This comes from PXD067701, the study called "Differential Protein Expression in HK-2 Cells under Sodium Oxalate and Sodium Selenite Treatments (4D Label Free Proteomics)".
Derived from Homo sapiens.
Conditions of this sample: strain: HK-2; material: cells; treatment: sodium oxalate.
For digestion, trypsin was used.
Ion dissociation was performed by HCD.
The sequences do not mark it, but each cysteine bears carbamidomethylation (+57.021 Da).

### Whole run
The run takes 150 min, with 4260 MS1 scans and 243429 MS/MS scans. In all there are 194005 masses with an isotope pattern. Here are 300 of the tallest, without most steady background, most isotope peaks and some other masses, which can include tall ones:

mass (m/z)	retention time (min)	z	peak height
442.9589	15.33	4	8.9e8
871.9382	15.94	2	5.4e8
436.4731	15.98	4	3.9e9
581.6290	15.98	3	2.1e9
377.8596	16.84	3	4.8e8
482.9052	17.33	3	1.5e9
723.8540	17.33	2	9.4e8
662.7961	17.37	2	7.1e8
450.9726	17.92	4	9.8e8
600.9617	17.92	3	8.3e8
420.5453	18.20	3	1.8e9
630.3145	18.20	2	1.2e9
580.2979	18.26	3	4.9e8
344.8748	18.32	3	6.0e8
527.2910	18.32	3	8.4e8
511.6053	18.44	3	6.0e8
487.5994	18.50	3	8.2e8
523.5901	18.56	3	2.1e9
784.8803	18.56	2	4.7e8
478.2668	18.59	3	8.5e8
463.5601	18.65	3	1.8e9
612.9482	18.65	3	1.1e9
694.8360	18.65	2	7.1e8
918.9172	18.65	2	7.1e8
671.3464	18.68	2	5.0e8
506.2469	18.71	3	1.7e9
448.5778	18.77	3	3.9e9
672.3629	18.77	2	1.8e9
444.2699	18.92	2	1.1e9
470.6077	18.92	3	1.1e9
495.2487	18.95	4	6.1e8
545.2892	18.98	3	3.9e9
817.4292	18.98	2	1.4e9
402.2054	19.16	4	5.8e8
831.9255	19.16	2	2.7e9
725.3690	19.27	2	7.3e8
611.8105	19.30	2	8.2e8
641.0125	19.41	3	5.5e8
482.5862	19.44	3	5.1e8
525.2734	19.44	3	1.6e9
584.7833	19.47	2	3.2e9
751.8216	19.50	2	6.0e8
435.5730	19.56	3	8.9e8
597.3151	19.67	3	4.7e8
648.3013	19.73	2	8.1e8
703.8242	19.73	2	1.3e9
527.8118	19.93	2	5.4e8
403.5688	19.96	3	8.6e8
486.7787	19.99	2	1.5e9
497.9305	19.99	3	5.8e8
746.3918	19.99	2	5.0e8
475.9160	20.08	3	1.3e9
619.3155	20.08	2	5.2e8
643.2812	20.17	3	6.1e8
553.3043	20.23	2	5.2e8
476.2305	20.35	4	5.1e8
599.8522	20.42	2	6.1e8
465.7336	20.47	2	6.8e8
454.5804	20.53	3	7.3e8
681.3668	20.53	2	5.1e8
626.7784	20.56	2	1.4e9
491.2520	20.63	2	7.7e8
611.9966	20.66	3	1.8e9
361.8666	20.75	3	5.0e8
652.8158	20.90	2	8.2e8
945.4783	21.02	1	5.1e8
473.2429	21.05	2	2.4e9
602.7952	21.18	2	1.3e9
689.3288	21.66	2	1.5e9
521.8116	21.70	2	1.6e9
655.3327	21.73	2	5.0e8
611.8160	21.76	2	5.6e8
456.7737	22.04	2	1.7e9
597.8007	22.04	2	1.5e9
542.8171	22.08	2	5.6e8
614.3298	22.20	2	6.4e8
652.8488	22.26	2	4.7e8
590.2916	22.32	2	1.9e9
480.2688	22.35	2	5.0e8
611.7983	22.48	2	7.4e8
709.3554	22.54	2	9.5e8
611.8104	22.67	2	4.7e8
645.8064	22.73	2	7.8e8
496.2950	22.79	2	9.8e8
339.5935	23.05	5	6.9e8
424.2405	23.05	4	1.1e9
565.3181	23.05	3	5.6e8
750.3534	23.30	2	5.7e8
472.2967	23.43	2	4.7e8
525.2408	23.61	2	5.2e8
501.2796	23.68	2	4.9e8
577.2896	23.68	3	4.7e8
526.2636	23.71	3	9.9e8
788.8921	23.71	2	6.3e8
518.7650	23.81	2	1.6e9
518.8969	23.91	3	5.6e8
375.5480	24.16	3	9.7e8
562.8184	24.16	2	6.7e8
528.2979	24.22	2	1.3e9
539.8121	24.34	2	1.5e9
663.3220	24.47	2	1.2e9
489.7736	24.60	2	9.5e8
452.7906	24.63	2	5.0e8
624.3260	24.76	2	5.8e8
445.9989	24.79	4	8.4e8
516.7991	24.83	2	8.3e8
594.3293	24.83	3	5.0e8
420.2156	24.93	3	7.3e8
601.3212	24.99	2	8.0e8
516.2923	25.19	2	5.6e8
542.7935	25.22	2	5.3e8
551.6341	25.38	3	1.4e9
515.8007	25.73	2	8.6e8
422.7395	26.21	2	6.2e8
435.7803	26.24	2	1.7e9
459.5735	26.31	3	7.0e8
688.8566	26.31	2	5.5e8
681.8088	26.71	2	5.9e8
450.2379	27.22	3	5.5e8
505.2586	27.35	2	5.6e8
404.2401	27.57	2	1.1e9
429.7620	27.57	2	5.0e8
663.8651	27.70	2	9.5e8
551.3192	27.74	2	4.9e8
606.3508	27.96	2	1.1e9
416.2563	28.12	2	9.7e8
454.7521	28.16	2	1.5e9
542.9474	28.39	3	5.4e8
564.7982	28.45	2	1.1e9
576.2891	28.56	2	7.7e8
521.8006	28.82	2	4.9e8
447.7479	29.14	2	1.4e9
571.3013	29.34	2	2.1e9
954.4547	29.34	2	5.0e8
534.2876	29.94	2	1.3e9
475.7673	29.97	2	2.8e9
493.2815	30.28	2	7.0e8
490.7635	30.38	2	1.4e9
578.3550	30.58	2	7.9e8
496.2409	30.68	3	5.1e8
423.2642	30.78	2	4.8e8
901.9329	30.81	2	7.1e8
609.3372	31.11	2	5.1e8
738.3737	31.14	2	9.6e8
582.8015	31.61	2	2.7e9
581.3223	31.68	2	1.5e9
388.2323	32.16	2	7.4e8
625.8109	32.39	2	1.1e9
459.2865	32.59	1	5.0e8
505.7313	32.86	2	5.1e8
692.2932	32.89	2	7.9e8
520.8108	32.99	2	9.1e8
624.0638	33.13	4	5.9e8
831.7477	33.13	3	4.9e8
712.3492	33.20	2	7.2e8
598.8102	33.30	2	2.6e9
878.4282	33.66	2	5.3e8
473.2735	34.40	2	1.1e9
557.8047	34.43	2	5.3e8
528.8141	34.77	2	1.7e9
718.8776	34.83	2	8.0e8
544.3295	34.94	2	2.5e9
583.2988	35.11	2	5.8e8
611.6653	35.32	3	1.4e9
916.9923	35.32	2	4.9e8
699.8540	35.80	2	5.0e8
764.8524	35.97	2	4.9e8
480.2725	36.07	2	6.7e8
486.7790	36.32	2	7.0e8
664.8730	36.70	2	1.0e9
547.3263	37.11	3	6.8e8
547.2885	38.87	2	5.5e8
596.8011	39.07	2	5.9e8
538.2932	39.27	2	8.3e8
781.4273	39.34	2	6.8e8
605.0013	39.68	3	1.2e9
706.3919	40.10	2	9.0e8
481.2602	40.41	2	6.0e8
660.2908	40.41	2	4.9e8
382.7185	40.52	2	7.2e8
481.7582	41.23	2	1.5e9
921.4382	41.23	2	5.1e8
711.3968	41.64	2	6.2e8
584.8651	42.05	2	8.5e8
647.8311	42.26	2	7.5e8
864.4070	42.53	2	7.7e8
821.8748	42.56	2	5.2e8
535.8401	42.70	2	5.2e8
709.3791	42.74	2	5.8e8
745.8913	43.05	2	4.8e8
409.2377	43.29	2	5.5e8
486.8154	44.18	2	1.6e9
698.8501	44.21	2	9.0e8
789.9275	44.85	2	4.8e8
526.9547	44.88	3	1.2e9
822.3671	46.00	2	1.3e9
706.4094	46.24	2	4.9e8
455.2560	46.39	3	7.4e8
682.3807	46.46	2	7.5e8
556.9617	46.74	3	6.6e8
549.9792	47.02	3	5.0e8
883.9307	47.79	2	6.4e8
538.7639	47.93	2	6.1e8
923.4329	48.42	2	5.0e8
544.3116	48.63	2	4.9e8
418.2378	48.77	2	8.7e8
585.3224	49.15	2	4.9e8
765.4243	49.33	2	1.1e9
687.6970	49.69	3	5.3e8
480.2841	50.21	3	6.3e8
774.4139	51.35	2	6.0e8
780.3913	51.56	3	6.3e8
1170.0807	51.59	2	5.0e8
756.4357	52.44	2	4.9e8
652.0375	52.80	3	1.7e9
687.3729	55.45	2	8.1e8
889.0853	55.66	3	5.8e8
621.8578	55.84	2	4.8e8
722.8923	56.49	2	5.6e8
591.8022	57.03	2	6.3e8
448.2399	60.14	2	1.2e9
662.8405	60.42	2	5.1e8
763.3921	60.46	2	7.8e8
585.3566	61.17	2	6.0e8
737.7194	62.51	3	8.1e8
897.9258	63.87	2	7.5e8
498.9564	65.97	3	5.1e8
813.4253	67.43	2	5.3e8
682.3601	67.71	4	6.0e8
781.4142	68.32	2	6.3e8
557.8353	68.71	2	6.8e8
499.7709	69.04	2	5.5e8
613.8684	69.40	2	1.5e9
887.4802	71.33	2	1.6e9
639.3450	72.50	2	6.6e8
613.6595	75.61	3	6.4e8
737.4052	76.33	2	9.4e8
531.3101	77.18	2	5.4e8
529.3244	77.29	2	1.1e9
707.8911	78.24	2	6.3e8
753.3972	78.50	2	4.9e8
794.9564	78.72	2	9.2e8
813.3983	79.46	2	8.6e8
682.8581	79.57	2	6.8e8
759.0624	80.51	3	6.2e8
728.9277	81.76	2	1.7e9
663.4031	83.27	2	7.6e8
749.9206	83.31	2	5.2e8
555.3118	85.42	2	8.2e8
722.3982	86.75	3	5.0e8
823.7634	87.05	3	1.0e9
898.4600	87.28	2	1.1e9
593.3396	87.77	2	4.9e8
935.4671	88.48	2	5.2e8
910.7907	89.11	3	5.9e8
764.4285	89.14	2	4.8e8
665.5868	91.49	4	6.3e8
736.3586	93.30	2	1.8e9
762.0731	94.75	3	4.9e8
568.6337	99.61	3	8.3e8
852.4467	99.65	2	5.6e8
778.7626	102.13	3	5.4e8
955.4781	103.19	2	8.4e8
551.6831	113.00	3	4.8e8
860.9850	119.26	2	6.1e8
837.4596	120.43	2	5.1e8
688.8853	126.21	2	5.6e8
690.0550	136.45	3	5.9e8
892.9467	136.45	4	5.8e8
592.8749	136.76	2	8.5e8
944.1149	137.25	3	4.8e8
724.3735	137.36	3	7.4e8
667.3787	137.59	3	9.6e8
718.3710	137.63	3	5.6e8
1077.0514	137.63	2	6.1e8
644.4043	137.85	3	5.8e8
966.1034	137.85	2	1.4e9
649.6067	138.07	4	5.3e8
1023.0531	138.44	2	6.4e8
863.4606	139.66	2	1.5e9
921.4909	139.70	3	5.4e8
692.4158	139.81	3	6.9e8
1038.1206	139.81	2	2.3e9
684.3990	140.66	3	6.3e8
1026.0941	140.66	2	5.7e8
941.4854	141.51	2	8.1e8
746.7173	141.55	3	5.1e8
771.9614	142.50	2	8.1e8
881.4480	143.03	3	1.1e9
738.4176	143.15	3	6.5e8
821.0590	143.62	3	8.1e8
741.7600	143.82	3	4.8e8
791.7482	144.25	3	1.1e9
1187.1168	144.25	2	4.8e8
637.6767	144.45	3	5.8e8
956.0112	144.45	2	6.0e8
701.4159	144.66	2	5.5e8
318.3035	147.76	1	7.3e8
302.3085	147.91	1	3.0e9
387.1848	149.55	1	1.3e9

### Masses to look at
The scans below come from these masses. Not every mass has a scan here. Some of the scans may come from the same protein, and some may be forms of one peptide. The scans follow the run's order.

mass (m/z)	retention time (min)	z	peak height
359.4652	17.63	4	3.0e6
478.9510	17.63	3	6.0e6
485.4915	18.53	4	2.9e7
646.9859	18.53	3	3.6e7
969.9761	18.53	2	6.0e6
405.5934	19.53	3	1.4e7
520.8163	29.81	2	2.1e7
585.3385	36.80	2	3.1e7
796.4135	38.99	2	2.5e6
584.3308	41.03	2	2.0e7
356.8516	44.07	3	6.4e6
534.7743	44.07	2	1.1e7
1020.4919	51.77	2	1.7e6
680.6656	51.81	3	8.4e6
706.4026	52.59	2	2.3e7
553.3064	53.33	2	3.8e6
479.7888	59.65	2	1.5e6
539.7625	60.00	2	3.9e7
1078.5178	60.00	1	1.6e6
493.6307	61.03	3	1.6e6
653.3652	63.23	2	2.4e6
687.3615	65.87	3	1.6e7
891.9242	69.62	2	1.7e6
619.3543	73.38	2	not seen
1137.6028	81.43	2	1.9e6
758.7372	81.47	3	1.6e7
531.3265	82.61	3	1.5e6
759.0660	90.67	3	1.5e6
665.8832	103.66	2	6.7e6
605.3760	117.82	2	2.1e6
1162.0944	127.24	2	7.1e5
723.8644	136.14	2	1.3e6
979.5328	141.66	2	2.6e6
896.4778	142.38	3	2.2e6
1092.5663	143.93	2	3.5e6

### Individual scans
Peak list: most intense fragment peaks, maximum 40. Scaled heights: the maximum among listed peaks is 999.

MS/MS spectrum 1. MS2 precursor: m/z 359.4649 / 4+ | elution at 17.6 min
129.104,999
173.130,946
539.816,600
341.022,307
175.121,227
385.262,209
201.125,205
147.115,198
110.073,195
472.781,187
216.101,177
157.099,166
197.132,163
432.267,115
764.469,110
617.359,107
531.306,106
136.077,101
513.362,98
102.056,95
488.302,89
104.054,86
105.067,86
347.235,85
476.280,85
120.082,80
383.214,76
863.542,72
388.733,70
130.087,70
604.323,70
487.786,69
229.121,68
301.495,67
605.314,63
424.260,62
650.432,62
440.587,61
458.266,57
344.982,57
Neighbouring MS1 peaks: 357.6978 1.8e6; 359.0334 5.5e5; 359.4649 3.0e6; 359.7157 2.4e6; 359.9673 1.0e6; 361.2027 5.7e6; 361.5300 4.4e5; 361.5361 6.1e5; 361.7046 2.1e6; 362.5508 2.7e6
Peptide call: GVSISQVNHKPLR [very high]
Source protein: Flotillin-1 (FLOT1, O75955)
Labelled peaks: [(175.121, "y1"), (385.262, "y3"), (513.362, "y4"), (764.469, "y6"), (863.542, "y7"), (432.267, "y7²⁺"), (539.816, "y9²⁺"), (157.099, "b2"), (383.214, "b11³⁺"), (487.786, "y8-NH3²⁺"), (531.306, "y9-NH3²⁺"), (129.104, "a2"), (173.130, "int SI-CO"), (201.125, "int SI"), (216.101, "int SQ"), (110.073, "imm H")]

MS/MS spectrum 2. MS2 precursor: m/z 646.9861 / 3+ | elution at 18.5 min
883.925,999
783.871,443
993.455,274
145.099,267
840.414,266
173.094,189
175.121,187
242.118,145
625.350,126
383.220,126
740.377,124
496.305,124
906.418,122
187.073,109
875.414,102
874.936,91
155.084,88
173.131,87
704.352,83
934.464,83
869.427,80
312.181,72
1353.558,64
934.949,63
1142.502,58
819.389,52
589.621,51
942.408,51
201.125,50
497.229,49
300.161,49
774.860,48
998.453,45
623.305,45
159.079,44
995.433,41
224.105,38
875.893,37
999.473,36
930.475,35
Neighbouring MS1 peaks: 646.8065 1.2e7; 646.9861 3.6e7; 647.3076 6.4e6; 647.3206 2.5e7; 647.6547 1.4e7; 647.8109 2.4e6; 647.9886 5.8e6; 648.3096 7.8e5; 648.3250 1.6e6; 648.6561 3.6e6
Peptide call: ATSLGRPEEEEDELAHR [very high]
Source protein: Oxygen-dependent coproporphyrinogen-III oxidase, mitochondrial (CPOX, P36551)
Labelled peaks: [(175.121, "y1"), (312.181, "y2"), (383.220, "y3"), (496.305, "y4"), (625.350, "y5"), (740.377, "y6"), (869.427, "y7"), (783.871, "y13²⁺"), (840.414, "y14²⁺"), (883.925, "y15²⁺"), (589.621, "y15³⁺"), (623.305, "y16³⁺"), (173.094, "b2"), (774.860, "y13-H2O²⁺"), (875.414, "y15-NH3²⁺"), (155.084, "b2-H2O"), (242.118, "b3-H2O"), (145.099, "a2"), (173.131, "int SL-CO"), (201.125, "int SL")]

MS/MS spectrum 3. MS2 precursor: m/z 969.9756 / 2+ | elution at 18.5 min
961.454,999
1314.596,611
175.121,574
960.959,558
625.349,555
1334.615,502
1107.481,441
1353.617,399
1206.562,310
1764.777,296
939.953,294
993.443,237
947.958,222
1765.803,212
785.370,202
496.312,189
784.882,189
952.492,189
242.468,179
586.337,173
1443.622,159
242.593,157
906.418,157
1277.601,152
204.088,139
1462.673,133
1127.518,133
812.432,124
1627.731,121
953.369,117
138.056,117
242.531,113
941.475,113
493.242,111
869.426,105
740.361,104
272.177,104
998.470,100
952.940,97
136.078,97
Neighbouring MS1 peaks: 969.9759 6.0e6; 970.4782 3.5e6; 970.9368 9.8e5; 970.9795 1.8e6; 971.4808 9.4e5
The same neutral mass as scan 2, in a different charge state and at about the same time. Shared peaks include scan 2's y1, y4, y5, y6 and y7.
Peptide call: ATSLGRPEEEEDELAHR [very high]
Source protein: Oxygen-dependent coproporphyrinogen-III oxidase, mitochondrial (CPOX, P36551)
Labelled peaks: [(175.121, "y1"), (496.312, "y4"), (625.349, "y5"), (740.361, "y6"), (869.426, "y7"), (998.470, "y8"), (1127.518, "y9"), (1353.617, "y11"), (586.337, "b6"), (812.432, "b8"), (941.475, "b9"), (1314.596, "b12"), (1443.622, "b13"), (1627.731, "b15"), (1764.777, "b16"), (960.959, "precursor-H2O²⁺"), (961.454, "precursor-NH3²⁺")]

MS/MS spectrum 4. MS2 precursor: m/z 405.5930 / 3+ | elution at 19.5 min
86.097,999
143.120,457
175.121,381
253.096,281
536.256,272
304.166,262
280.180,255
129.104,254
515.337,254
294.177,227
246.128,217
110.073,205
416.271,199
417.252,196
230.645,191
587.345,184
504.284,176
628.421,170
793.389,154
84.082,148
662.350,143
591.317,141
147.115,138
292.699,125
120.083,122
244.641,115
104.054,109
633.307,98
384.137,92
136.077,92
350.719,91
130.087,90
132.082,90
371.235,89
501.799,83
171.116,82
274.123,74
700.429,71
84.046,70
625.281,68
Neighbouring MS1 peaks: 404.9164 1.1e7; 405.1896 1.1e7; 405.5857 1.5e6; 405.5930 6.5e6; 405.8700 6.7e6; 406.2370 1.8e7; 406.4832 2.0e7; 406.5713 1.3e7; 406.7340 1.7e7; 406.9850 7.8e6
Peptide call: HRPPVIVLQR [moderate]
Source protein: Serine protease HTRA1 (HTRA1, Q92743), if the peptide is right
Labelled peaks: [(175.121, "y1"), (416.271, "y3"), (515.337, "y4"), (628.421, "y5"), (244.641, "b4²⁺"), (587.345, "b5"), (294.177, "b5²⁺"), (700.429, "b6"), (350.719, "b6²⁺"), (84.046, "imm Q-NH3"), (86.097, "imm L/I"), (110.073, "imm H")]

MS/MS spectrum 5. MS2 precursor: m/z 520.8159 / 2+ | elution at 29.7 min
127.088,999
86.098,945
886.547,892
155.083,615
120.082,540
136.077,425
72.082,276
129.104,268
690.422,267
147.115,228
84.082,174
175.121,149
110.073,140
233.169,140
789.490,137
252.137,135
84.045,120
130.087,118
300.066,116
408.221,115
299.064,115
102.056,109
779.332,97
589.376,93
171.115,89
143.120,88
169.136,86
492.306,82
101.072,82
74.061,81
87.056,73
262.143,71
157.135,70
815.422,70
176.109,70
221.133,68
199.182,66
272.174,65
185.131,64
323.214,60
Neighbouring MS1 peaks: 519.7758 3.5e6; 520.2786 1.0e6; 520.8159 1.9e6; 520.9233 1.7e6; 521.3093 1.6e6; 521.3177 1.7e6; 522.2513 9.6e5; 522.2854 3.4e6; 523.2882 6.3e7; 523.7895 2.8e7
Peptide call: GPPVTTVLTR [very high]
Source protein: Pyruvate dehydrogenase E1 component subunit alpha, somatic form, mitochondrial (PDHA1, P08559) (or a close relative)
Labelled peaks: [(175.121, "y1"), (589.376, "y5"), (690.422, "y6"), (789.490, "y7"), (886.547, "y8"), (492.306, "y9²⁺"), (155.083, "b2"), (252.137, "b3"), (127.088, "a2"), (72.082, "imm V"), (74.061, "imm T"), (86.098, "imm L/I")]

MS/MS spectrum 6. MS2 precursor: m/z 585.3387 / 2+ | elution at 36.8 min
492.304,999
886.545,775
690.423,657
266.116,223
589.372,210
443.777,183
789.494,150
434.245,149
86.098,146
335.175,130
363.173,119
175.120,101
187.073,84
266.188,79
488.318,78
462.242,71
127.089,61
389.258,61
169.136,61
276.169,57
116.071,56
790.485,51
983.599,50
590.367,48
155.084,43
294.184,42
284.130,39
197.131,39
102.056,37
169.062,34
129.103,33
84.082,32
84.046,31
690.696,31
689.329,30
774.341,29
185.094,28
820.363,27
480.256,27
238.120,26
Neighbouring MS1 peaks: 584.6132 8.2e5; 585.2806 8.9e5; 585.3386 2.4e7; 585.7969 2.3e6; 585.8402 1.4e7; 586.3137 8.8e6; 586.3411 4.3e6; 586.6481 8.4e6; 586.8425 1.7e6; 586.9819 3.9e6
Against scan 5, the neutral mass is about 129.05 Da heavier. Shared peaks include that scan's y1, y5, y6, y7, y8 and y9²⁺. Moved by the same mass: that scan's b2 to 284.130 (b3 here).
Peptide call: EGPPVTTVLTR [very high]
Source protein: Pyruvate dehydrogenase E1 component subunit alpha, somatic form, mitochondrial (PDHA1, P08559) (or a close relative)
Labelled peaks: [(175.120, "y1"), (276.169, "y2"), (389.258, "y3"), (589.372, "y5"), (690.423, "y6"), (789.494, "y7"), (886.545, "y8"), (443.777, "y8²⁺"), (983.599, "y9"), (492.304, "y9²⁺"), (187.073, "b2"), (284.130, "b3"), (480.256, "b5"), (169.062, "b2-H2O"), (266.116, "b3-H2O"), (363.173, "b4-H2O"), (462.242, "b5-H2O"), (102.056, "a1"), (127.089, "int GP-CO"), (155.084, "int GP"), (169.136, "int PV-CO"), (197.131, "int PV"), (294.184, "int PPV"), (84.046, "imm E-H2O"), (86.098, "imm L/I")]

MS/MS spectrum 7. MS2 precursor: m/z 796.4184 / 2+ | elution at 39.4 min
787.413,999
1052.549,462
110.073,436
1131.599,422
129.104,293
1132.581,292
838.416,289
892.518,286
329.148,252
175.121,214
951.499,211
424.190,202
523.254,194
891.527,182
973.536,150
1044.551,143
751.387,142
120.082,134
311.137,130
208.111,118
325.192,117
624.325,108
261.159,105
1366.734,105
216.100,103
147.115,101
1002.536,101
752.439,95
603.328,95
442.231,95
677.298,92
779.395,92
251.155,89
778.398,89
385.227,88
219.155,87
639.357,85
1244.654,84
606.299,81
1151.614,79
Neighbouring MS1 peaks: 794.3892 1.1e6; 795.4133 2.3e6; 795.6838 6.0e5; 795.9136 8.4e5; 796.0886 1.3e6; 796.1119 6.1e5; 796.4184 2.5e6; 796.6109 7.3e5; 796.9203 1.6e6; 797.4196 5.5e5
Peptide call: QPTNVTLSSGFVADR [very high]
Source protein: Ribonucleases P/MRP protein subunit POP1 (POP1, Q99575)
Labelled peaks: [(175.121, "y1"), (751.387, "y7"), (838.416, "y8"), (951.499, "y9"), (1052.549, "y10"), (1151.614, "y11"), (1132.581, "b11"), (624.325, "y12-H2O²⁺"), (208.111, "b2-H2O"), (424.190, "b4-NH3"), (523.254, "b5-NH3"), (787.413, "precursor-H2O²⁺"), (216.100, "int TN"), (120.082, "imm F")]

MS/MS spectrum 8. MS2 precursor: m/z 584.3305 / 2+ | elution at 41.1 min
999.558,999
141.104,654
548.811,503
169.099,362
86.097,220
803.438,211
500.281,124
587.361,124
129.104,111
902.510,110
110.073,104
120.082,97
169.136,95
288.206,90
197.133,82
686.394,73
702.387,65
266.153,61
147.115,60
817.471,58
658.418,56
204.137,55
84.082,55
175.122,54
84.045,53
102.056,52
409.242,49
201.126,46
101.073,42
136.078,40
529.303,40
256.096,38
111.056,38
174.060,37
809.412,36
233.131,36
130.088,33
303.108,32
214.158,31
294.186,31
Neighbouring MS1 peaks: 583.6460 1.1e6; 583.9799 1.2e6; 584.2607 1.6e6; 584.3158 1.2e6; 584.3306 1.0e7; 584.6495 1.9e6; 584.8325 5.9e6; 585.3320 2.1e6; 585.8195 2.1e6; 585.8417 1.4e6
Peptide call: APPVTDLGELR [very high]
Source protein: Oxygen-dependent coproporphyrinogen-III oxidase, mitochondrial (CPOX, P36551)
Labelled peaks: [(175.122, "y1"), (288.206, "y2"), (587.361, "y5"), (294.186, "y5²⁺"), (702.387, "y6"), (803.438, "y7"), (902.510, "y8"), (999.558, "y9"), (500.281, "y9²⁺"), (548.811, "y10²⁺"), (169.099, "b2"), (266.153, "b3"), (141.104, "a2"), (169.136, "int PV-CO"), (197.133, "int PV"), (201.126, "int VT"), (84.045, "imm E-H2O"), (86.097, "imm L/I"), (102.056, "imm E")]

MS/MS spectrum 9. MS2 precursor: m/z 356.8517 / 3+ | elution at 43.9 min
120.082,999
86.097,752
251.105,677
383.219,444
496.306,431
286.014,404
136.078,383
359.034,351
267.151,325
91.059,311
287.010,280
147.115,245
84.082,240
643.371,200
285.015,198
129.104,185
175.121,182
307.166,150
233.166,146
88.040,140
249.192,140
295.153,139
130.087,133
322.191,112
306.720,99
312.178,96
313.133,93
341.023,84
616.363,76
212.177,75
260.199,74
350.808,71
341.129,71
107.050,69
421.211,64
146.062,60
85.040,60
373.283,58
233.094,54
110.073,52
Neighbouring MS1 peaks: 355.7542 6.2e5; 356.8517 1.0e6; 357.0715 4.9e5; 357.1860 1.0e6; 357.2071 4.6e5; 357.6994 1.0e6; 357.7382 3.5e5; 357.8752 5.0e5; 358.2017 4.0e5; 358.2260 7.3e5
Peptide call: DYFFIAHR [very high]
Source protein: Oxygen-dependent coproporphyrinogen-III oxidase, mitochondrial (CPOX, P36551)
Labelled peaks: [(175.121, "y1"), (312.178, "y2"), (383.219, "y3"), (496.306, "y4"), (643.371, "y5"), (322.191, "y5²⁺"), (295.153, "y2-NH3"), (88.040, "a1"), (251.105, "a2"), (86.097, "imm L/I"), (110.073, "imm H"), (120.082, "imm F"), (136.078, "imm Y")]

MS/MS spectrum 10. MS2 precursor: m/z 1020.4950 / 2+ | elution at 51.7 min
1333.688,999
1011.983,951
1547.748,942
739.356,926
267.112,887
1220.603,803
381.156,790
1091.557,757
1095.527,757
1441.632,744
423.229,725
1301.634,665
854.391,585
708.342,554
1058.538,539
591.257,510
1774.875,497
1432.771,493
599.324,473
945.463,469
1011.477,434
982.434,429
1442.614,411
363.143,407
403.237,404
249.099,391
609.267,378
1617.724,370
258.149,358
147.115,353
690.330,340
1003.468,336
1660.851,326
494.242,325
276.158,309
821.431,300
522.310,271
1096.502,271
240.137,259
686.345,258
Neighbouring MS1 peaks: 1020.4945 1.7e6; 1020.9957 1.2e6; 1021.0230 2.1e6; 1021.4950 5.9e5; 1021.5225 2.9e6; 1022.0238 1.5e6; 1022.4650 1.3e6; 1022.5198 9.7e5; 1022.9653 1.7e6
Peptide call: KEGGGGISCVLQDGCVFEK [very high]
Source protein: Oxygen-dependent coproporphyrinogen-III oxidase, mitochondrial (CPOX, P36551)
Labelled peaks: [(147.115, "y1"), (276.158, "y2"), (423.229, "y3"), (739.356, "y6"), (982.434, "y8"), (1095.527, "y9"), (1441.632, "y12"), (258.149, "b2"), (599.324, "b7"), (686.345, "b8"), (945.463, "b10"), (1058.538, "b11"), (1301.634, "b13"), (1617.724, "b16"), (854.391, "y16-H2O²⁺"), (240.137, "b2-H2O"), (1011.477, "precursor-H2O²⁺"), (1011.983, "precursor-NH3²⁺")]

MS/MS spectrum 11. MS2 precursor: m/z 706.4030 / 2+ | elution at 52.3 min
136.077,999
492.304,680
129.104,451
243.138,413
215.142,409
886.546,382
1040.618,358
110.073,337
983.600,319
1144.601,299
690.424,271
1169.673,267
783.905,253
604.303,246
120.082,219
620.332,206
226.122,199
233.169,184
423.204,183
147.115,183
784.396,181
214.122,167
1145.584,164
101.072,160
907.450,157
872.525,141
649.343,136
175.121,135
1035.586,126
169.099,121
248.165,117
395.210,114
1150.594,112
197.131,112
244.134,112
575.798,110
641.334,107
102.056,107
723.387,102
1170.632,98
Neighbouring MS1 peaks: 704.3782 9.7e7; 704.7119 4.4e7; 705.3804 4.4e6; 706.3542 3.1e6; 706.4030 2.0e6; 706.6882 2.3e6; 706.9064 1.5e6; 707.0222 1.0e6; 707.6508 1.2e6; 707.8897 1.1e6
Relative to scan 6, this peptide measures about 242.13 Da heavier. Recurring here: that scan's y1, y6, y8, y9 and y9²⁺.
Peptide call: LEEGPPVTTVLTR [very high]
Source protein: Pyruvate dehydrogenase E1 component subunit alpha, somatic form, mitochondrial (PDHA1, P08559) (or a close relative)
Labelled peaks: [(175.121, "y1"), (690.424, "y6"), (886.546, "y8"), (983.600, "y9"), (492.304, "y9²⁺"), (1040.618, "y10"), (1169.673, "y11"), (243.138, "b2"), (215.142, "a2"), (102.056, "imm E")]

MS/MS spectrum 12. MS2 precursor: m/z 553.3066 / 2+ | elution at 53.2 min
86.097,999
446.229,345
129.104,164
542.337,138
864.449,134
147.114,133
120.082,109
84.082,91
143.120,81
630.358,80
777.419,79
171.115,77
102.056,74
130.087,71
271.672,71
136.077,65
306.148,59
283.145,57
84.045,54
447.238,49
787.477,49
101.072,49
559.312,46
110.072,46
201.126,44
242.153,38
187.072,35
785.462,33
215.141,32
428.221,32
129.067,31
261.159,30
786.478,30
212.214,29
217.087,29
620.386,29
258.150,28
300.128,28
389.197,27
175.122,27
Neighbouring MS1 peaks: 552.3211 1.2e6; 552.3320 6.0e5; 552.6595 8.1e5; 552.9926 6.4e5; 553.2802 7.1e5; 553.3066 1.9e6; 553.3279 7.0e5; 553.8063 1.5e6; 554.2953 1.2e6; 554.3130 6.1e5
Peptide call: AGISFAIPSDK [very high]
Source protein: Serine protease HTRA1 (HTRA1, Q92743)
Labelled peaks: [(147.114, "y1"), (446.229, "y4"), (559.312, "y5"), (630.358, "y6"), (777.419, "y7"), (864.449, "y8"), (129.067, "b2"), (242.153, "b3"), (129.104, "y1-H2O"), (130.087, "y1-NH3"), (428.221, "y4-H2O"), (101.072, "a2"), (143.120, "int GI-CO"), (171.115, "int GI"), (201.126, "int IS"), (306.148, "int SFA"), (84.082, "imm K-NH3"), (86.097, "imm L/I"), (120.082, "imm F")]

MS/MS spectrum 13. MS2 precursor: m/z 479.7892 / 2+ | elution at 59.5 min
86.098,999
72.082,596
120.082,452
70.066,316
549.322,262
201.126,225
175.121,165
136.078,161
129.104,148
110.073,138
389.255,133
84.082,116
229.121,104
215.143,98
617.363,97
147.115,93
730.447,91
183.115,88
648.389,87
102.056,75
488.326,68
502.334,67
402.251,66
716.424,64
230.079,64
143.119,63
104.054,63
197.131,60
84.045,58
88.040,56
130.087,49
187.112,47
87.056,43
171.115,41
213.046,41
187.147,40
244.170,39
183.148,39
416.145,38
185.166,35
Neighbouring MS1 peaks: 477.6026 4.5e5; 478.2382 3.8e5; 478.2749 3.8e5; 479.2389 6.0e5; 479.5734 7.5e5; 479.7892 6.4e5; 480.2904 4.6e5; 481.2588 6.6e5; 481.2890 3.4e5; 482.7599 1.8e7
Peptide call: EVLDILTR [moderate]
Source protein: Flotillin-1 (FLOT1, O75955), if the peptide is right
Labelled peaks: [(175.121, "y1"), (389.255, "y3"), (502.334, "y4"), (617.363, "y5"), (730.447, "y6"), (229.121, "b2"), (102.056, "a1"), (201.126, "a2"), (72.082, "imm V"), (84.045, "imm E-H2O"), (86.098, "imm L/I"), (88.040, "imm D")]

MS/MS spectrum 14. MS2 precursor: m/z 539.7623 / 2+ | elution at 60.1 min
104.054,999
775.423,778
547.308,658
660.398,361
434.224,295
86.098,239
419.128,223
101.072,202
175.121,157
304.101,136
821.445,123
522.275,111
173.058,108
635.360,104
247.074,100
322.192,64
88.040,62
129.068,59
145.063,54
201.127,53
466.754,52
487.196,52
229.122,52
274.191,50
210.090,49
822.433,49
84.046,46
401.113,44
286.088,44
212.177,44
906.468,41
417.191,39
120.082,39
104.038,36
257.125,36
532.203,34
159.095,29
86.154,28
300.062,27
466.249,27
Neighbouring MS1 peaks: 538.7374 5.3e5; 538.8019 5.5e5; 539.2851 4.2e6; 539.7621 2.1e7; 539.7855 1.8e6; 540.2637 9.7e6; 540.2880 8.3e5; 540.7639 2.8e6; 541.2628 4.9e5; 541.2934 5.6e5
Peptide call: DGMDILCVR [very high]
Source protein: Pyruvate dehydrogenase E1 component subunit alpha, somatic form, mitochondrial (PDHA1, P08559)
Labelled peaks: [(175.121, "y1"), (274.191, "y2"), (434.224, "y3"), (547.308, "y4"), (660.398, "y5"), (775.423, "y6"), (906.468, "y7"), (173.058, "b2"), (304.101, "b3"), (419.128, "b4"), (322.192, "y5-NH3²⁺"), (286.088, "b3-H2O"), (401.113, "b4-H2O"), (88.040, "a1"), (145.063, "a2"), (201.127, "int DI-CO"), (229.122, "int DI"), (86.098, "imm L/I"), (104.054, "imm M")]

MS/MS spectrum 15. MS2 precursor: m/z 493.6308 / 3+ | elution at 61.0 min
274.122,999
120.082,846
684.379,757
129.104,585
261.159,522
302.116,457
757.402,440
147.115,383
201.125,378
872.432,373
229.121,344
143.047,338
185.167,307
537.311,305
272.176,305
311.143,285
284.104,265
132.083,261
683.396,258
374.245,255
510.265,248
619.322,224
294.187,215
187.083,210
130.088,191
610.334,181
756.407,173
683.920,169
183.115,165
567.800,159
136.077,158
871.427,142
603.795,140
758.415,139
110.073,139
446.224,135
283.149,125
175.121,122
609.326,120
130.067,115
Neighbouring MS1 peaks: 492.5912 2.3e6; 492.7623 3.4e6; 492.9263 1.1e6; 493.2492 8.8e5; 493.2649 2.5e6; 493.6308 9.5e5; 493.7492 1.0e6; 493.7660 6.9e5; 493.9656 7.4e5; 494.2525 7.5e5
Peptide call: IGPLSHSILTEAIK [low]
Source protein: Ribonucleases P/MRP protein subunit POP1 (POP1, Q99575), if the peptide is right
Labelled peaks: [(147.115, "y1"), (683.396, "y13²⁺"), (610.334, "b12²⁺"), (129.104, "y1-H2O"), (130.088, "y1-NH3"), (110.073, "imm H")]

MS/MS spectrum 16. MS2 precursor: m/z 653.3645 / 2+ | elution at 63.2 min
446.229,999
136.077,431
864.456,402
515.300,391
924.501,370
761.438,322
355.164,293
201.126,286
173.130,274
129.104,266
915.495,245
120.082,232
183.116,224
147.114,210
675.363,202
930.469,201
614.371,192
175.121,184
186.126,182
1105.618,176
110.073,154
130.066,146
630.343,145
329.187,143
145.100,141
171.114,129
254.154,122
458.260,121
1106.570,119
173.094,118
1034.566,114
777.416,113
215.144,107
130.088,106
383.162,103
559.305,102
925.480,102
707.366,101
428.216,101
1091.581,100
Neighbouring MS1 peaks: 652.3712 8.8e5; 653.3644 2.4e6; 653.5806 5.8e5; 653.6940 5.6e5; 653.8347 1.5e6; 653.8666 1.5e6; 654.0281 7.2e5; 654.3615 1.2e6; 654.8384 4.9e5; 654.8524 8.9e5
Relative to scan 12, this peptide measures about 200.12 Da heavier. The peaks in common include scan 12's y1, y4, y5, y6, y7 and y8. Shifted by that mass: scan 12's b2 to 329.187 (b4 here).
Peptide call: VTAGISFAIPSDK [very high]
Source protein: Serine protease HTRA1 (HTRA1, Q92743)
Labelled peaks: [(147.114, "y1"), (446.229, "y4"), (559.305, "y5"), (630.343, "y6"), (777.416, "y7"), (864.456, "y8"), (1034.566, "y10"), (1105.618, "y11"), (201.126, "b2"), (329.187, "b4"), (129.104, "y1-H2O"), (130.088, "y1-NH3"), (428.216, "y4-H2O"), (183.116, "b2-H2O"), (254.154, "b3-H2O"), (173.130, "a2"), (145.100, "int TA-CO"), (171.114, "int GI"), (173.094, "int TA"), (120.082, "imm F")]

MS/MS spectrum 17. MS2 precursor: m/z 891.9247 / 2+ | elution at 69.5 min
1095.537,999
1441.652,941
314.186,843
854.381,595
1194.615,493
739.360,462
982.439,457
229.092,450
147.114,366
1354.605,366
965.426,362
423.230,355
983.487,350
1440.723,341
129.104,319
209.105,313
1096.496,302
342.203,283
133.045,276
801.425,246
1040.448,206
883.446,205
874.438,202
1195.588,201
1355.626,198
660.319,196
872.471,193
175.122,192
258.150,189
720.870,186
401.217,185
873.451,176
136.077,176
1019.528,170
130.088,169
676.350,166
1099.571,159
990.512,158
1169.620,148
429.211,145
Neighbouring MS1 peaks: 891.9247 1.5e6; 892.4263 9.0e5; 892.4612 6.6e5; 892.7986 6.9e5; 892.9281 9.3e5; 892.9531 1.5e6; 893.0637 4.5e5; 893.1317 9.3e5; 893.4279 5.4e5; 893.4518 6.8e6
Compared with scan 10, the neutral mass is about 257.14 Da lighter. Recurring here: scan 10's y1, y3, y6, y8, y9 and y12. Shifted by that mass: scan 10's b8 to 429.211 (b6 here).
Peptide call: GGGGISCVLQDGCVFEK [high]
Source protein: Oxygen-dependent coproporphyrinogen-III oxidase, mitochondrial (CPOX, P36551)
Labelled peaks: [(147.114, "y1"), (423.230, "y3"), (739.360, "y6"), (854.381, "y7"), (982.439, "y8"), (1095.537, "y9"), (1354.605, "y11"), (1441.652, "y12"), (229.092, "b4"), (429.211, "b6"), (129.104, "y1-H2O"), (130.088, "y1-NH3"), (258.150, "y2-H2O"), (965.426, "y8-NH3"), (401.217, "a6"), (133.045, "imm C(cam)")]

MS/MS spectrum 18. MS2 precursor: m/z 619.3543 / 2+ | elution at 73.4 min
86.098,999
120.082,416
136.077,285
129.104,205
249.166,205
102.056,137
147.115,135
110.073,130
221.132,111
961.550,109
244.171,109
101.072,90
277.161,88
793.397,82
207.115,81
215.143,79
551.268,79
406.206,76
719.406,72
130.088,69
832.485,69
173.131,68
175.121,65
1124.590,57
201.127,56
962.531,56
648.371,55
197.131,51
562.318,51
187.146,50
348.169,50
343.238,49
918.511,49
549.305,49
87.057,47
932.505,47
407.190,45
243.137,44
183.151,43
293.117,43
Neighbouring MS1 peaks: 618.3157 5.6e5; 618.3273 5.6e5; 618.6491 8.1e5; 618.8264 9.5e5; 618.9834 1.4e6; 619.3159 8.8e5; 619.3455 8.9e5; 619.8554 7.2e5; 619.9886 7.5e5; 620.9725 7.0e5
Peptide call: IYELAVASFPK [very high]
Source protein: Cytochrome c oxidase subunit 7A2, mitochondrial (COX7A2, P14406)
Labelled peaks: [(147.115, "y1"), (549.305, "y5"), (648.371, "y6"), (719.406, "y7"), (832.485, "y8"), (961.550, "y9"), (1124.590, "y10"), (129.104, "y1-H2O"), (130.088, "y1-NH3"), (86.098, "imm L/I"), (102.056, "imm E"), (120.082, "imm F"), (136.077, "imm Y")]

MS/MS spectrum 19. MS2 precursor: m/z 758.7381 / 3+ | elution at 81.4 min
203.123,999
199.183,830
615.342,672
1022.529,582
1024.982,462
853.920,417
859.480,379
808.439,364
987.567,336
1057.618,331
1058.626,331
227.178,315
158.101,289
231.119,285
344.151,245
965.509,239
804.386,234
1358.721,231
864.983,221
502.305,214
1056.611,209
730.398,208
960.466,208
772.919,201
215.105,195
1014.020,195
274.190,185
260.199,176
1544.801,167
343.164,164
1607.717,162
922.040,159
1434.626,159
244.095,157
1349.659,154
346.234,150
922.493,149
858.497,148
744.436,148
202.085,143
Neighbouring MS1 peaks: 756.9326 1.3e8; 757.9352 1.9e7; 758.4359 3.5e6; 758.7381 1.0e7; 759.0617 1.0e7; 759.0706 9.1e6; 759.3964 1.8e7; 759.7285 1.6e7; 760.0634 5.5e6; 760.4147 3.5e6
Peptide call: MVNSNLASVEELKEIDVEVR [very high]
Source protein: Pyruvate dehydrogenase E1 component subunit alpha, somatic form, mitochondrial (PDHA1, P08559)
Labelled peaks: [(274.190, "y2"), (502.305, "y4"), (730.398, "y6"), (987.567, "y8"), (615.342, "y10²⁺"), (1358.721, "y11"), (1544.801, "y13"), (772.919, "y13²⁺"), (808.439, "y14²⁺"), (864.983, "y15²⁺"), (965.509, "y17²⁺"), (1022.529, "y18²⁺"), (231.119, "b2"), (1014.020, "y18-NH3²⁺"), (203.123, "a2"), (202.085, "int NS"), (215.105, "int DV")]

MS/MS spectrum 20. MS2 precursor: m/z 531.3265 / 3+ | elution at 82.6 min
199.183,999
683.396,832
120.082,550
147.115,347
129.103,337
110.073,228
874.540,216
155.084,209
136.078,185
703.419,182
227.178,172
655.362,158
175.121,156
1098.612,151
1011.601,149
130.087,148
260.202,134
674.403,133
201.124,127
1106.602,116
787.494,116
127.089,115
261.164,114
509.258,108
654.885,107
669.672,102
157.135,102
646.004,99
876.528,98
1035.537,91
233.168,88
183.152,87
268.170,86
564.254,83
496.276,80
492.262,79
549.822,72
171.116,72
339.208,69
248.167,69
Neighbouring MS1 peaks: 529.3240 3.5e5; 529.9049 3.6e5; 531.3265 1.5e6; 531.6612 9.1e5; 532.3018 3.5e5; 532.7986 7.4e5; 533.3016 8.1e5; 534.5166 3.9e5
Peptide call: LIGPLSHSILTEAIK [very high]
Source protein: Ribonucleases P/MRP protein subunit POP1 (POP1, Q99575)
Labelled peaks: [(147.115, "y1"), (260.202, "y2"), (674.403, "y6"), (787.494, "y7"), (874.540, "y8"), (1011.601, "y9"), (1098.612, "y10"), (549.822, "y10²⁺"), (654.885, "y12²⁺"), (683.396, "y13²⁺"), (227.178, "b2"), (129.103, "y1-H2O"), (130.087, "y1-NH3"), (199.183, "a2"), (127.089, "int GP-CO"), (155.084, "int GP"), (171.116, "int IG"), (201.124, "int LS"), (268.170, "int IGP"), (110.073, "imm H")]

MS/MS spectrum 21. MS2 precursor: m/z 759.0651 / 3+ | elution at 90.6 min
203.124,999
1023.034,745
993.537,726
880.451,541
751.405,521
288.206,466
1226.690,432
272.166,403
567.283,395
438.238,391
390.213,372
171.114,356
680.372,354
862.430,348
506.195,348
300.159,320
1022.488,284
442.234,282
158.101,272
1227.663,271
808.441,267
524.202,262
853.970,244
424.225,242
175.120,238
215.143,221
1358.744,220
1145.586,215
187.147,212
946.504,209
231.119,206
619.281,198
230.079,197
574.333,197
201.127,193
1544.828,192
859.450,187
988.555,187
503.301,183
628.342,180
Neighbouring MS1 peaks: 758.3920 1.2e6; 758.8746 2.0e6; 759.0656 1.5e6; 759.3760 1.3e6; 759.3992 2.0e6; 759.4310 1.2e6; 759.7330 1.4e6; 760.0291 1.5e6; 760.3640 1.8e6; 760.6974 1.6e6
Peptide call: MVN[Deamidated]SNLASVEELKEIDVEVR [low] or MVNSN[Deamidated]LASVEELKEIDVEVR [low]
Source protein: Pyruvate dehydrogenase E1 component subunit alpha, somatic form, mitochondrial (PDHA1, P08559)
Labelled peaks (top candidate): [(175.120, "y1"), (859.450, "y7"), (1358.744, "y11"), (1544.828, "y13"), (808.441, "y14²⁺"), (1023.034, "y18²⁺"), (231.119, "b2"), (300.159, "y5-H2O²⁺"), (203.124, "a2"), (272.166, "int LAS")]

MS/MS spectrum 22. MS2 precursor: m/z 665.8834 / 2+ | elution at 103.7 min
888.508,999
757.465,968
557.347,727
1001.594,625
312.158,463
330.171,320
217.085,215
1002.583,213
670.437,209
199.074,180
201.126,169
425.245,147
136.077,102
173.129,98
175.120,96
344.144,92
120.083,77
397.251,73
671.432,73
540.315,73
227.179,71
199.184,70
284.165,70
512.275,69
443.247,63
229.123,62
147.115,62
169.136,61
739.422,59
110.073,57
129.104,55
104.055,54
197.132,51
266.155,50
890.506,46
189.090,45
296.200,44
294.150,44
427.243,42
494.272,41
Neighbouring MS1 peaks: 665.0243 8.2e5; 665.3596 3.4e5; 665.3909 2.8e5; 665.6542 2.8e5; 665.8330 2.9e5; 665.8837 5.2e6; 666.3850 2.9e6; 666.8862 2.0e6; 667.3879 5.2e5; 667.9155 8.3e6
Peptide call: ESILMSLPLTAR [very high]
Source protein: Oxygen-dependent coproporphyrinogen-III oxidase, mitochondrial (CPOX, P36551)
Labelled peaks: [(175.120, "y1"), (557.347, "y5"), (670.437, "y6"), (757.465, "y7"), (888.508, "y8"), (1001.594, "y9"), (217.085, "b2"), (330.171, "b3"), (540.315, "y5-NH3"), (199.074, "b2-H2O"), (312.158, "b3-H2O"), (425.245, "b4-H2O"), (189.090, "a2"), (173.129, "int SI-CO"), (199.184, "int IL-CO"), (201.126, "int SI"), (227.179, "int IL"), (104.055, "imm M")]

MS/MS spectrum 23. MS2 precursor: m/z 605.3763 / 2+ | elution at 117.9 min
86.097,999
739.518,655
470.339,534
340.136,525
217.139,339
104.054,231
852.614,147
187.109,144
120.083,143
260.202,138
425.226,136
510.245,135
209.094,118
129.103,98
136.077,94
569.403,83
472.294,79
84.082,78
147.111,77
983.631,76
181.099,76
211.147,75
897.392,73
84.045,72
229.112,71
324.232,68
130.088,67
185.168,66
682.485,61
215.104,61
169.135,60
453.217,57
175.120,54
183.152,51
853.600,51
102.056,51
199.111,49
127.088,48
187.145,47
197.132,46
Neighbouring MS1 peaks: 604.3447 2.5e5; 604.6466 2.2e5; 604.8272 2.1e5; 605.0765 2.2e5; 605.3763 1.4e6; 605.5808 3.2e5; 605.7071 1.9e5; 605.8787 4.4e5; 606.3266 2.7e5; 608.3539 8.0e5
Peptide call: EPMIGLVPILK [very high]
Source protein: Small ribosomal subunit protein uS7m (MRPS7, Q9Y2R9)
Labelled peaks: [(147.111, "y1"), (260.202, "y2"), (470.339, "y4"), (569.403, "y5"), (682.485, "y6"), (739.518, "y7"), (983.631, "y9"), (129.103, "y1-H2O"), (130.088, "y1-NH3"), (209.094, "b2-H2O"), (340.136, "b3-H2O"), (453.217, "b4-H2O"), (510.245, "b5-H2O"), (102.056, "a1"), (199.111, "a2"), (211.147, "int PI"), (324.232, "int PIL"), (84.045, "imm E-H2O"), (84.082, "imm K-NH3"), (86.097, "imm L/I"), (104.054, "imm M")]

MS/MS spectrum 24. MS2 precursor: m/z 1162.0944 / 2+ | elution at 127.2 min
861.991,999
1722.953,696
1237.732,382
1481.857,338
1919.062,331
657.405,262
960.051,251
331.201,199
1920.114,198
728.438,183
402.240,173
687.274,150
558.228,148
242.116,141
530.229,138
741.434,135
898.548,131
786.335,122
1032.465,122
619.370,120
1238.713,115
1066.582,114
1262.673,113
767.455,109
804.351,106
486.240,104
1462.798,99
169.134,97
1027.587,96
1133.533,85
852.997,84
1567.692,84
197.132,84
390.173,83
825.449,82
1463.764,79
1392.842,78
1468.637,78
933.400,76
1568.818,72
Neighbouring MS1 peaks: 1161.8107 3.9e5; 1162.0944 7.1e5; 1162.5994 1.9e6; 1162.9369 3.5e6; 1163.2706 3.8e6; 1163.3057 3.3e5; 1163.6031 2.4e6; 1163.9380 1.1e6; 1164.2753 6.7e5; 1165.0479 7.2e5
Peptide call: NPESGYNVSLLYDLENLPASK [low]
Source protein: Actin-related protein 2/3 complex subunit 2 (ARPC2, O15144), if the peptide is right
Labelled peaks: [(402.240, "y4"), (1262.673, "y11"), (1462.798, "y13")]

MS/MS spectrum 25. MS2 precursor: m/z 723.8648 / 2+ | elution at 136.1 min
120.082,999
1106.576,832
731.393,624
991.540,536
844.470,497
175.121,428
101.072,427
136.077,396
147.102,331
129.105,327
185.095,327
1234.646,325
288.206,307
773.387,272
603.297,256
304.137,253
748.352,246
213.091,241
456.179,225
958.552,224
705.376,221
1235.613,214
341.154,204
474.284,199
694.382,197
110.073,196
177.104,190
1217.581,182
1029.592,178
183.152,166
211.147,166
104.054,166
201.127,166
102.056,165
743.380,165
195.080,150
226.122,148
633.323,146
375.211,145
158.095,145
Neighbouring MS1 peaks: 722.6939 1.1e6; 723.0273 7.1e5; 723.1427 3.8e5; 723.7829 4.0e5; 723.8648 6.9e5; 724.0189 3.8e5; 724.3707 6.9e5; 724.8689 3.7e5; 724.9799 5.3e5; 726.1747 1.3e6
Peptide call: DPQDFIQEWLR [very high]
Source protein: SWI/SNF-related matrix-associated actin-dependent regulator of chromatin subfamily D member 2 (SMARCD2, Q92925)
Labelled peaks: [(175.121, "y1"), (288.206, "y2"), (474.284, "y3"), (731.393, "y5"), (844.470, "y6"), (991.540, "y7"), (1106.576, "y8"), (1234.646, "y9"), (213.091, "b2"), (341.154, "b3"), (456.179, "b4"), (158.095, "y1-NH3"), (1217.581, "y9-NH3"), (195.080, "b2-H2O"), (185.095, "a2"), (226.122, "int PQ"), (101.072, "imm Q"), (102.056, "imm E"), (120.082, "imm F")]

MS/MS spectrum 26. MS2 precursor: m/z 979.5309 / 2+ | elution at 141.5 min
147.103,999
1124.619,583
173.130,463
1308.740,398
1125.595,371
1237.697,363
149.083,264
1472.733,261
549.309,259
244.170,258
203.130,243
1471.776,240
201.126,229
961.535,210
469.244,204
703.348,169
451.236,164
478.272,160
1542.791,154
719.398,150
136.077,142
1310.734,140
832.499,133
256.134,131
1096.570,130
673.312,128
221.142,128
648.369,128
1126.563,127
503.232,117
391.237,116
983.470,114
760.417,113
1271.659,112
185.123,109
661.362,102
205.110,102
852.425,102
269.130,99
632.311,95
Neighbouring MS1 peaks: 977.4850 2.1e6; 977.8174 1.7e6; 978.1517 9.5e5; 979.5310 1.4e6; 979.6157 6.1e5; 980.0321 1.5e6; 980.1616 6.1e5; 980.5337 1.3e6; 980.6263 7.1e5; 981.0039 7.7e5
Relative to scan 18, the neutral mass is about 720.35 Da heavier. Shared peaks include that scan's y5, y6, y7, y8 and y9.
Peptide call: TVGGTAYAIYELAVASFPK [very high]
Source protein: Cytochrome c oxidase subunit 7A2, mitochondrial (COX7A2, P14406)
Labelled peaks: [(244.170, "y2"), (391.237, "y3"), (478.272, "y4"), (549.309, "y5"), (648.369, "y6"), (719.398, "y7"), (832.499, "y8"), (961.535, "y9"), (1124.619, "y10"), (1237.697, "y11"), (1308.740, "y12"), (1471.776, "y13"), (1542.791, "y14"), (201.126, "b2"), (1126.563, "b11"), (469.244, "b6-H2O"), (632.311, "b7-H2O"), (703.348, "b8-H2O"), (173.130, "a2"), (136.077, "imm Y")]

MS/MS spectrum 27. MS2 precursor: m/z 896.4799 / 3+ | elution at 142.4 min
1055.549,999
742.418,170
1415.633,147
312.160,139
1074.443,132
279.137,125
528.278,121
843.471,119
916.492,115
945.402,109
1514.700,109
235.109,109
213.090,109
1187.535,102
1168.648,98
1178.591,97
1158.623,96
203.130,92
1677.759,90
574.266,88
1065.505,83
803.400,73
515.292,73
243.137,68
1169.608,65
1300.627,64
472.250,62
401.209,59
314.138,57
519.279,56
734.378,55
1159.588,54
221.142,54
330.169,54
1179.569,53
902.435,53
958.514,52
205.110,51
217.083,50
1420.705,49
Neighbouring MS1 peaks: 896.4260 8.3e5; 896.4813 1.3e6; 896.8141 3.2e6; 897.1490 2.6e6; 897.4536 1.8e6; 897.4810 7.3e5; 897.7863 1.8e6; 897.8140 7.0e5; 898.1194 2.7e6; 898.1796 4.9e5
Peptide call: DFPDVISGAYIIEVIPDTPAEAGGLK [high]
Source protein: Serine protease HTRA1 (HTRA1, Q92743)
Labelled peaks: [(742.418, "y8"), (843.471, "y9"), (1055.549, "y11"), (528.278, "y11²⁺"), (1168.648, "y12"), (574.266, "b5"), (902.435, "b9"), (1065.505, "b10"), (1178.591, "b11"), (1420.705, "b13"), (519.279, "y11-H2O²⁺"), (235.109, "a2"), (213.090, "int PD"), (243.137, "int IE"), (312.160, "int PDV"), (314.138, "int PDT")]
Apparently also in the isolation window: DTLAAISEVLYVDLLEGDTECHAR, 3+, precursor 897.45. Ions: b2 217.083, b3 330.169, b4 401.209, y8 945.402, y9 1074.443, y12 1415.633, y13 1514.700

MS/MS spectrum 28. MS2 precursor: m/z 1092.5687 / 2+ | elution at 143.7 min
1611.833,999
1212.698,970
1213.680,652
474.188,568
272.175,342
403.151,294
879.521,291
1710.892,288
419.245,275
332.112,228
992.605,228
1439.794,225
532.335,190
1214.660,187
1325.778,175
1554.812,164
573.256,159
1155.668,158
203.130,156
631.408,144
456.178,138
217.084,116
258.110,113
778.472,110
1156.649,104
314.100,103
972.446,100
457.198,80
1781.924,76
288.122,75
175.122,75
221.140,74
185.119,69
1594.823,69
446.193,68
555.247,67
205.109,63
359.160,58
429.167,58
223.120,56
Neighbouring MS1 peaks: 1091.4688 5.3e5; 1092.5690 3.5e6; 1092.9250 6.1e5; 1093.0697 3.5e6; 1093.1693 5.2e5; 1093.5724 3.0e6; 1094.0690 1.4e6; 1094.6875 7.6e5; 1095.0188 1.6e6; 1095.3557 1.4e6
Peptide call: DTDAAVGDNIGYITFVLFPR [very high]
Source protein: Actin-related protein 2/3 complex subunit 2 (ARPC2, O15144)
Labelled peaks: [(175.122, "y1"), (272.175, "y2"), (419.245, "y3"), (532.335, "y4"), (631.408, "y5"), (778.472, "y6"), (879.521, "y7"), (992.605, "y8"), (1155.668, "y9"), (1212.698, "y10"), (1325.778, "y11"), (217.084, "b2"), (332.112, "b3"), (403.151, "b4"), (474.188, "b5"), (573.256, "b6"), (972.446, "b10"), (1594.823, "y14-NH3"), (314.100, "b3-H2O"), (456.178, "b5-H2O"), (555.247, "b6-H2O"), (446.193, "a5"), (258.110, "int DAA"), (288.122, "int TDA"), (359.160, "int TDAA")]

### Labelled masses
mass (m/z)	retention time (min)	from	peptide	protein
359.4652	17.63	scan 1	GVSISQVNHKPLR	FLOT1
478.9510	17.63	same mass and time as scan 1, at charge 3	GVSISQVNHKPLR	FLOT1
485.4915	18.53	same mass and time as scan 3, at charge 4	ATSLGRPEEEEDELAHR	CPOX
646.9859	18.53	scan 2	ATSLGRPEEEEDELAHR	CPOX
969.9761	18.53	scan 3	ATSLGRPEEEEDELAHR	CPOX
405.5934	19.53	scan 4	HRPPVIVLQR (uncertain)	HTRA1, if the peptide is right
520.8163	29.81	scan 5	GPPVTTVLTR	PDHA1 (or a close relative)
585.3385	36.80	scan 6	EGPPVTTVLTR	PDHA1 (or a close relative)
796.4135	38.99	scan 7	QPTNVTLSSGFVADR	POP1
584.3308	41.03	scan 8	APPVTDLGELR	CPOX
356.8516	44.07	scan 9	DYFFIAHR	CPOX
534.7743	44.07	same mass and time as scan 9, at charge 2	DYFFIAHR	CPOX
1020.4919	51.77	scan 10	KEGGGGISCVLQDGCVFEK	CPOX
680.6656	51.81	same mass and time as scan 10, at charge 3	KEGGGGISCVLQDGCVFEK	CPOX
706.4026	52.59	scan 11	LEEGPPVTTVLTR	PDHA1 (or a close relative)
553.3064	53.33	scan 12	AGISFAIPSDK	HTRA1
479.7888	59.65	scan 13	EVLDILTR (uncertain)	FLOT1, if the peptide is right
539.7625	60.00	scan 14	DGMDILCVR	PDHA1
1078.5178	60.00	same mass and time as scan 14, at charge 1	DGMDILCVR	PDHA1
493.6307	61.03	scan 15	IGPLSHSILTEAIK (uncertain)	POP1, if the peptide is right
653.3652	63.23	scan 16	VTAGISFAIPSDK	HTRA1
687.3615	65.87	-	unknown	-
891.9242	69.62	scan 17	GGGGISCVLQDGCVFEK	CPOX
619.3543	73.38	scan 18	IYELAVASFPK	COX7A2
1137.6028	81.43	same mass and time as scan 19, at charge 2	MVNSNLASVEELKEIDVEVR	PDHA1
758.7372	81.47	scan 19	MVNSNLASVEELKEIDVEVR	PDHA1
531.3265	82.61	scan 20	LIGPLSHSILTEAIK	POP1
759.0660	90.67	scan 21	MVN[Deamidated]SNLASVEELKEIDVEVR (site uncertain)	PDHA1
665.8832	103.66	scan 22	ESILMSLPLTAR	CPOX
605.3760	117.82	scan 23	EPMIGLVPILK	MRPS7
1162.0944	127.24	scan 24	NPESGYNVSLLYDLENLPASK (uncertain)	ARPC2, if the peptide is right
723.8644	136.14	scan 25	DPQDFIQEWLR	SMARCD2
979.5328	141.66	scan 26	TVGGTAYAIYELAVASFPK	COX7A2
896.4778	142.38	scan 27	DFPDVISGAYIIEVIPDTPAEAGGLK	HTRA1
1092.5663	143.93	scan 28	DTDAAVGDNIGYITFVLFPR	ARPC2

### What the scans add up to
- Scans 2, 3, 8, 9, 10, 17 and 22: 6 peptides of Oxygen-dependent coproporphyrinogen-III oxidase, mitochondrial (CPOX, P36551). These scans cover residues 110-126, 132-142, 184-202, 321-328 and 415-426 of its 454 residues.
- Scans 5, 6, 11, 14, 19 and 21: 5 peptides of Pyruvate dehydrogenase E1 component subunit alpha, somatic form, mitochondrial (PDHA1, P08559). These scans cover residues 46-58, 255-263 and 324-343 of its 390 residues. 3 of the peptides could also come from a close relative.
- Scans 7 and 20: 2 peptides of Ribonucleases P/MRP protein subunit POP1 (POP1, Q99575). These scans cover residues 16-30 and 434-448 of its 1024 residues. Scan 15 may belong here too.
- Scans 12, 16 and 27: 3 peptides of Serine protease HTRA1 (HTRA1, Q92743). These scans cover residues 347-359 and 404-429 of its 480 residues. Scan 4 may belong here too.
- Scans 18 and 26: 2 peptides of Cytochrome c oxidase subunit 7A2, mitochondrial (COX7A2, P14406). These scans cover residues 62-80 of its 83 residues.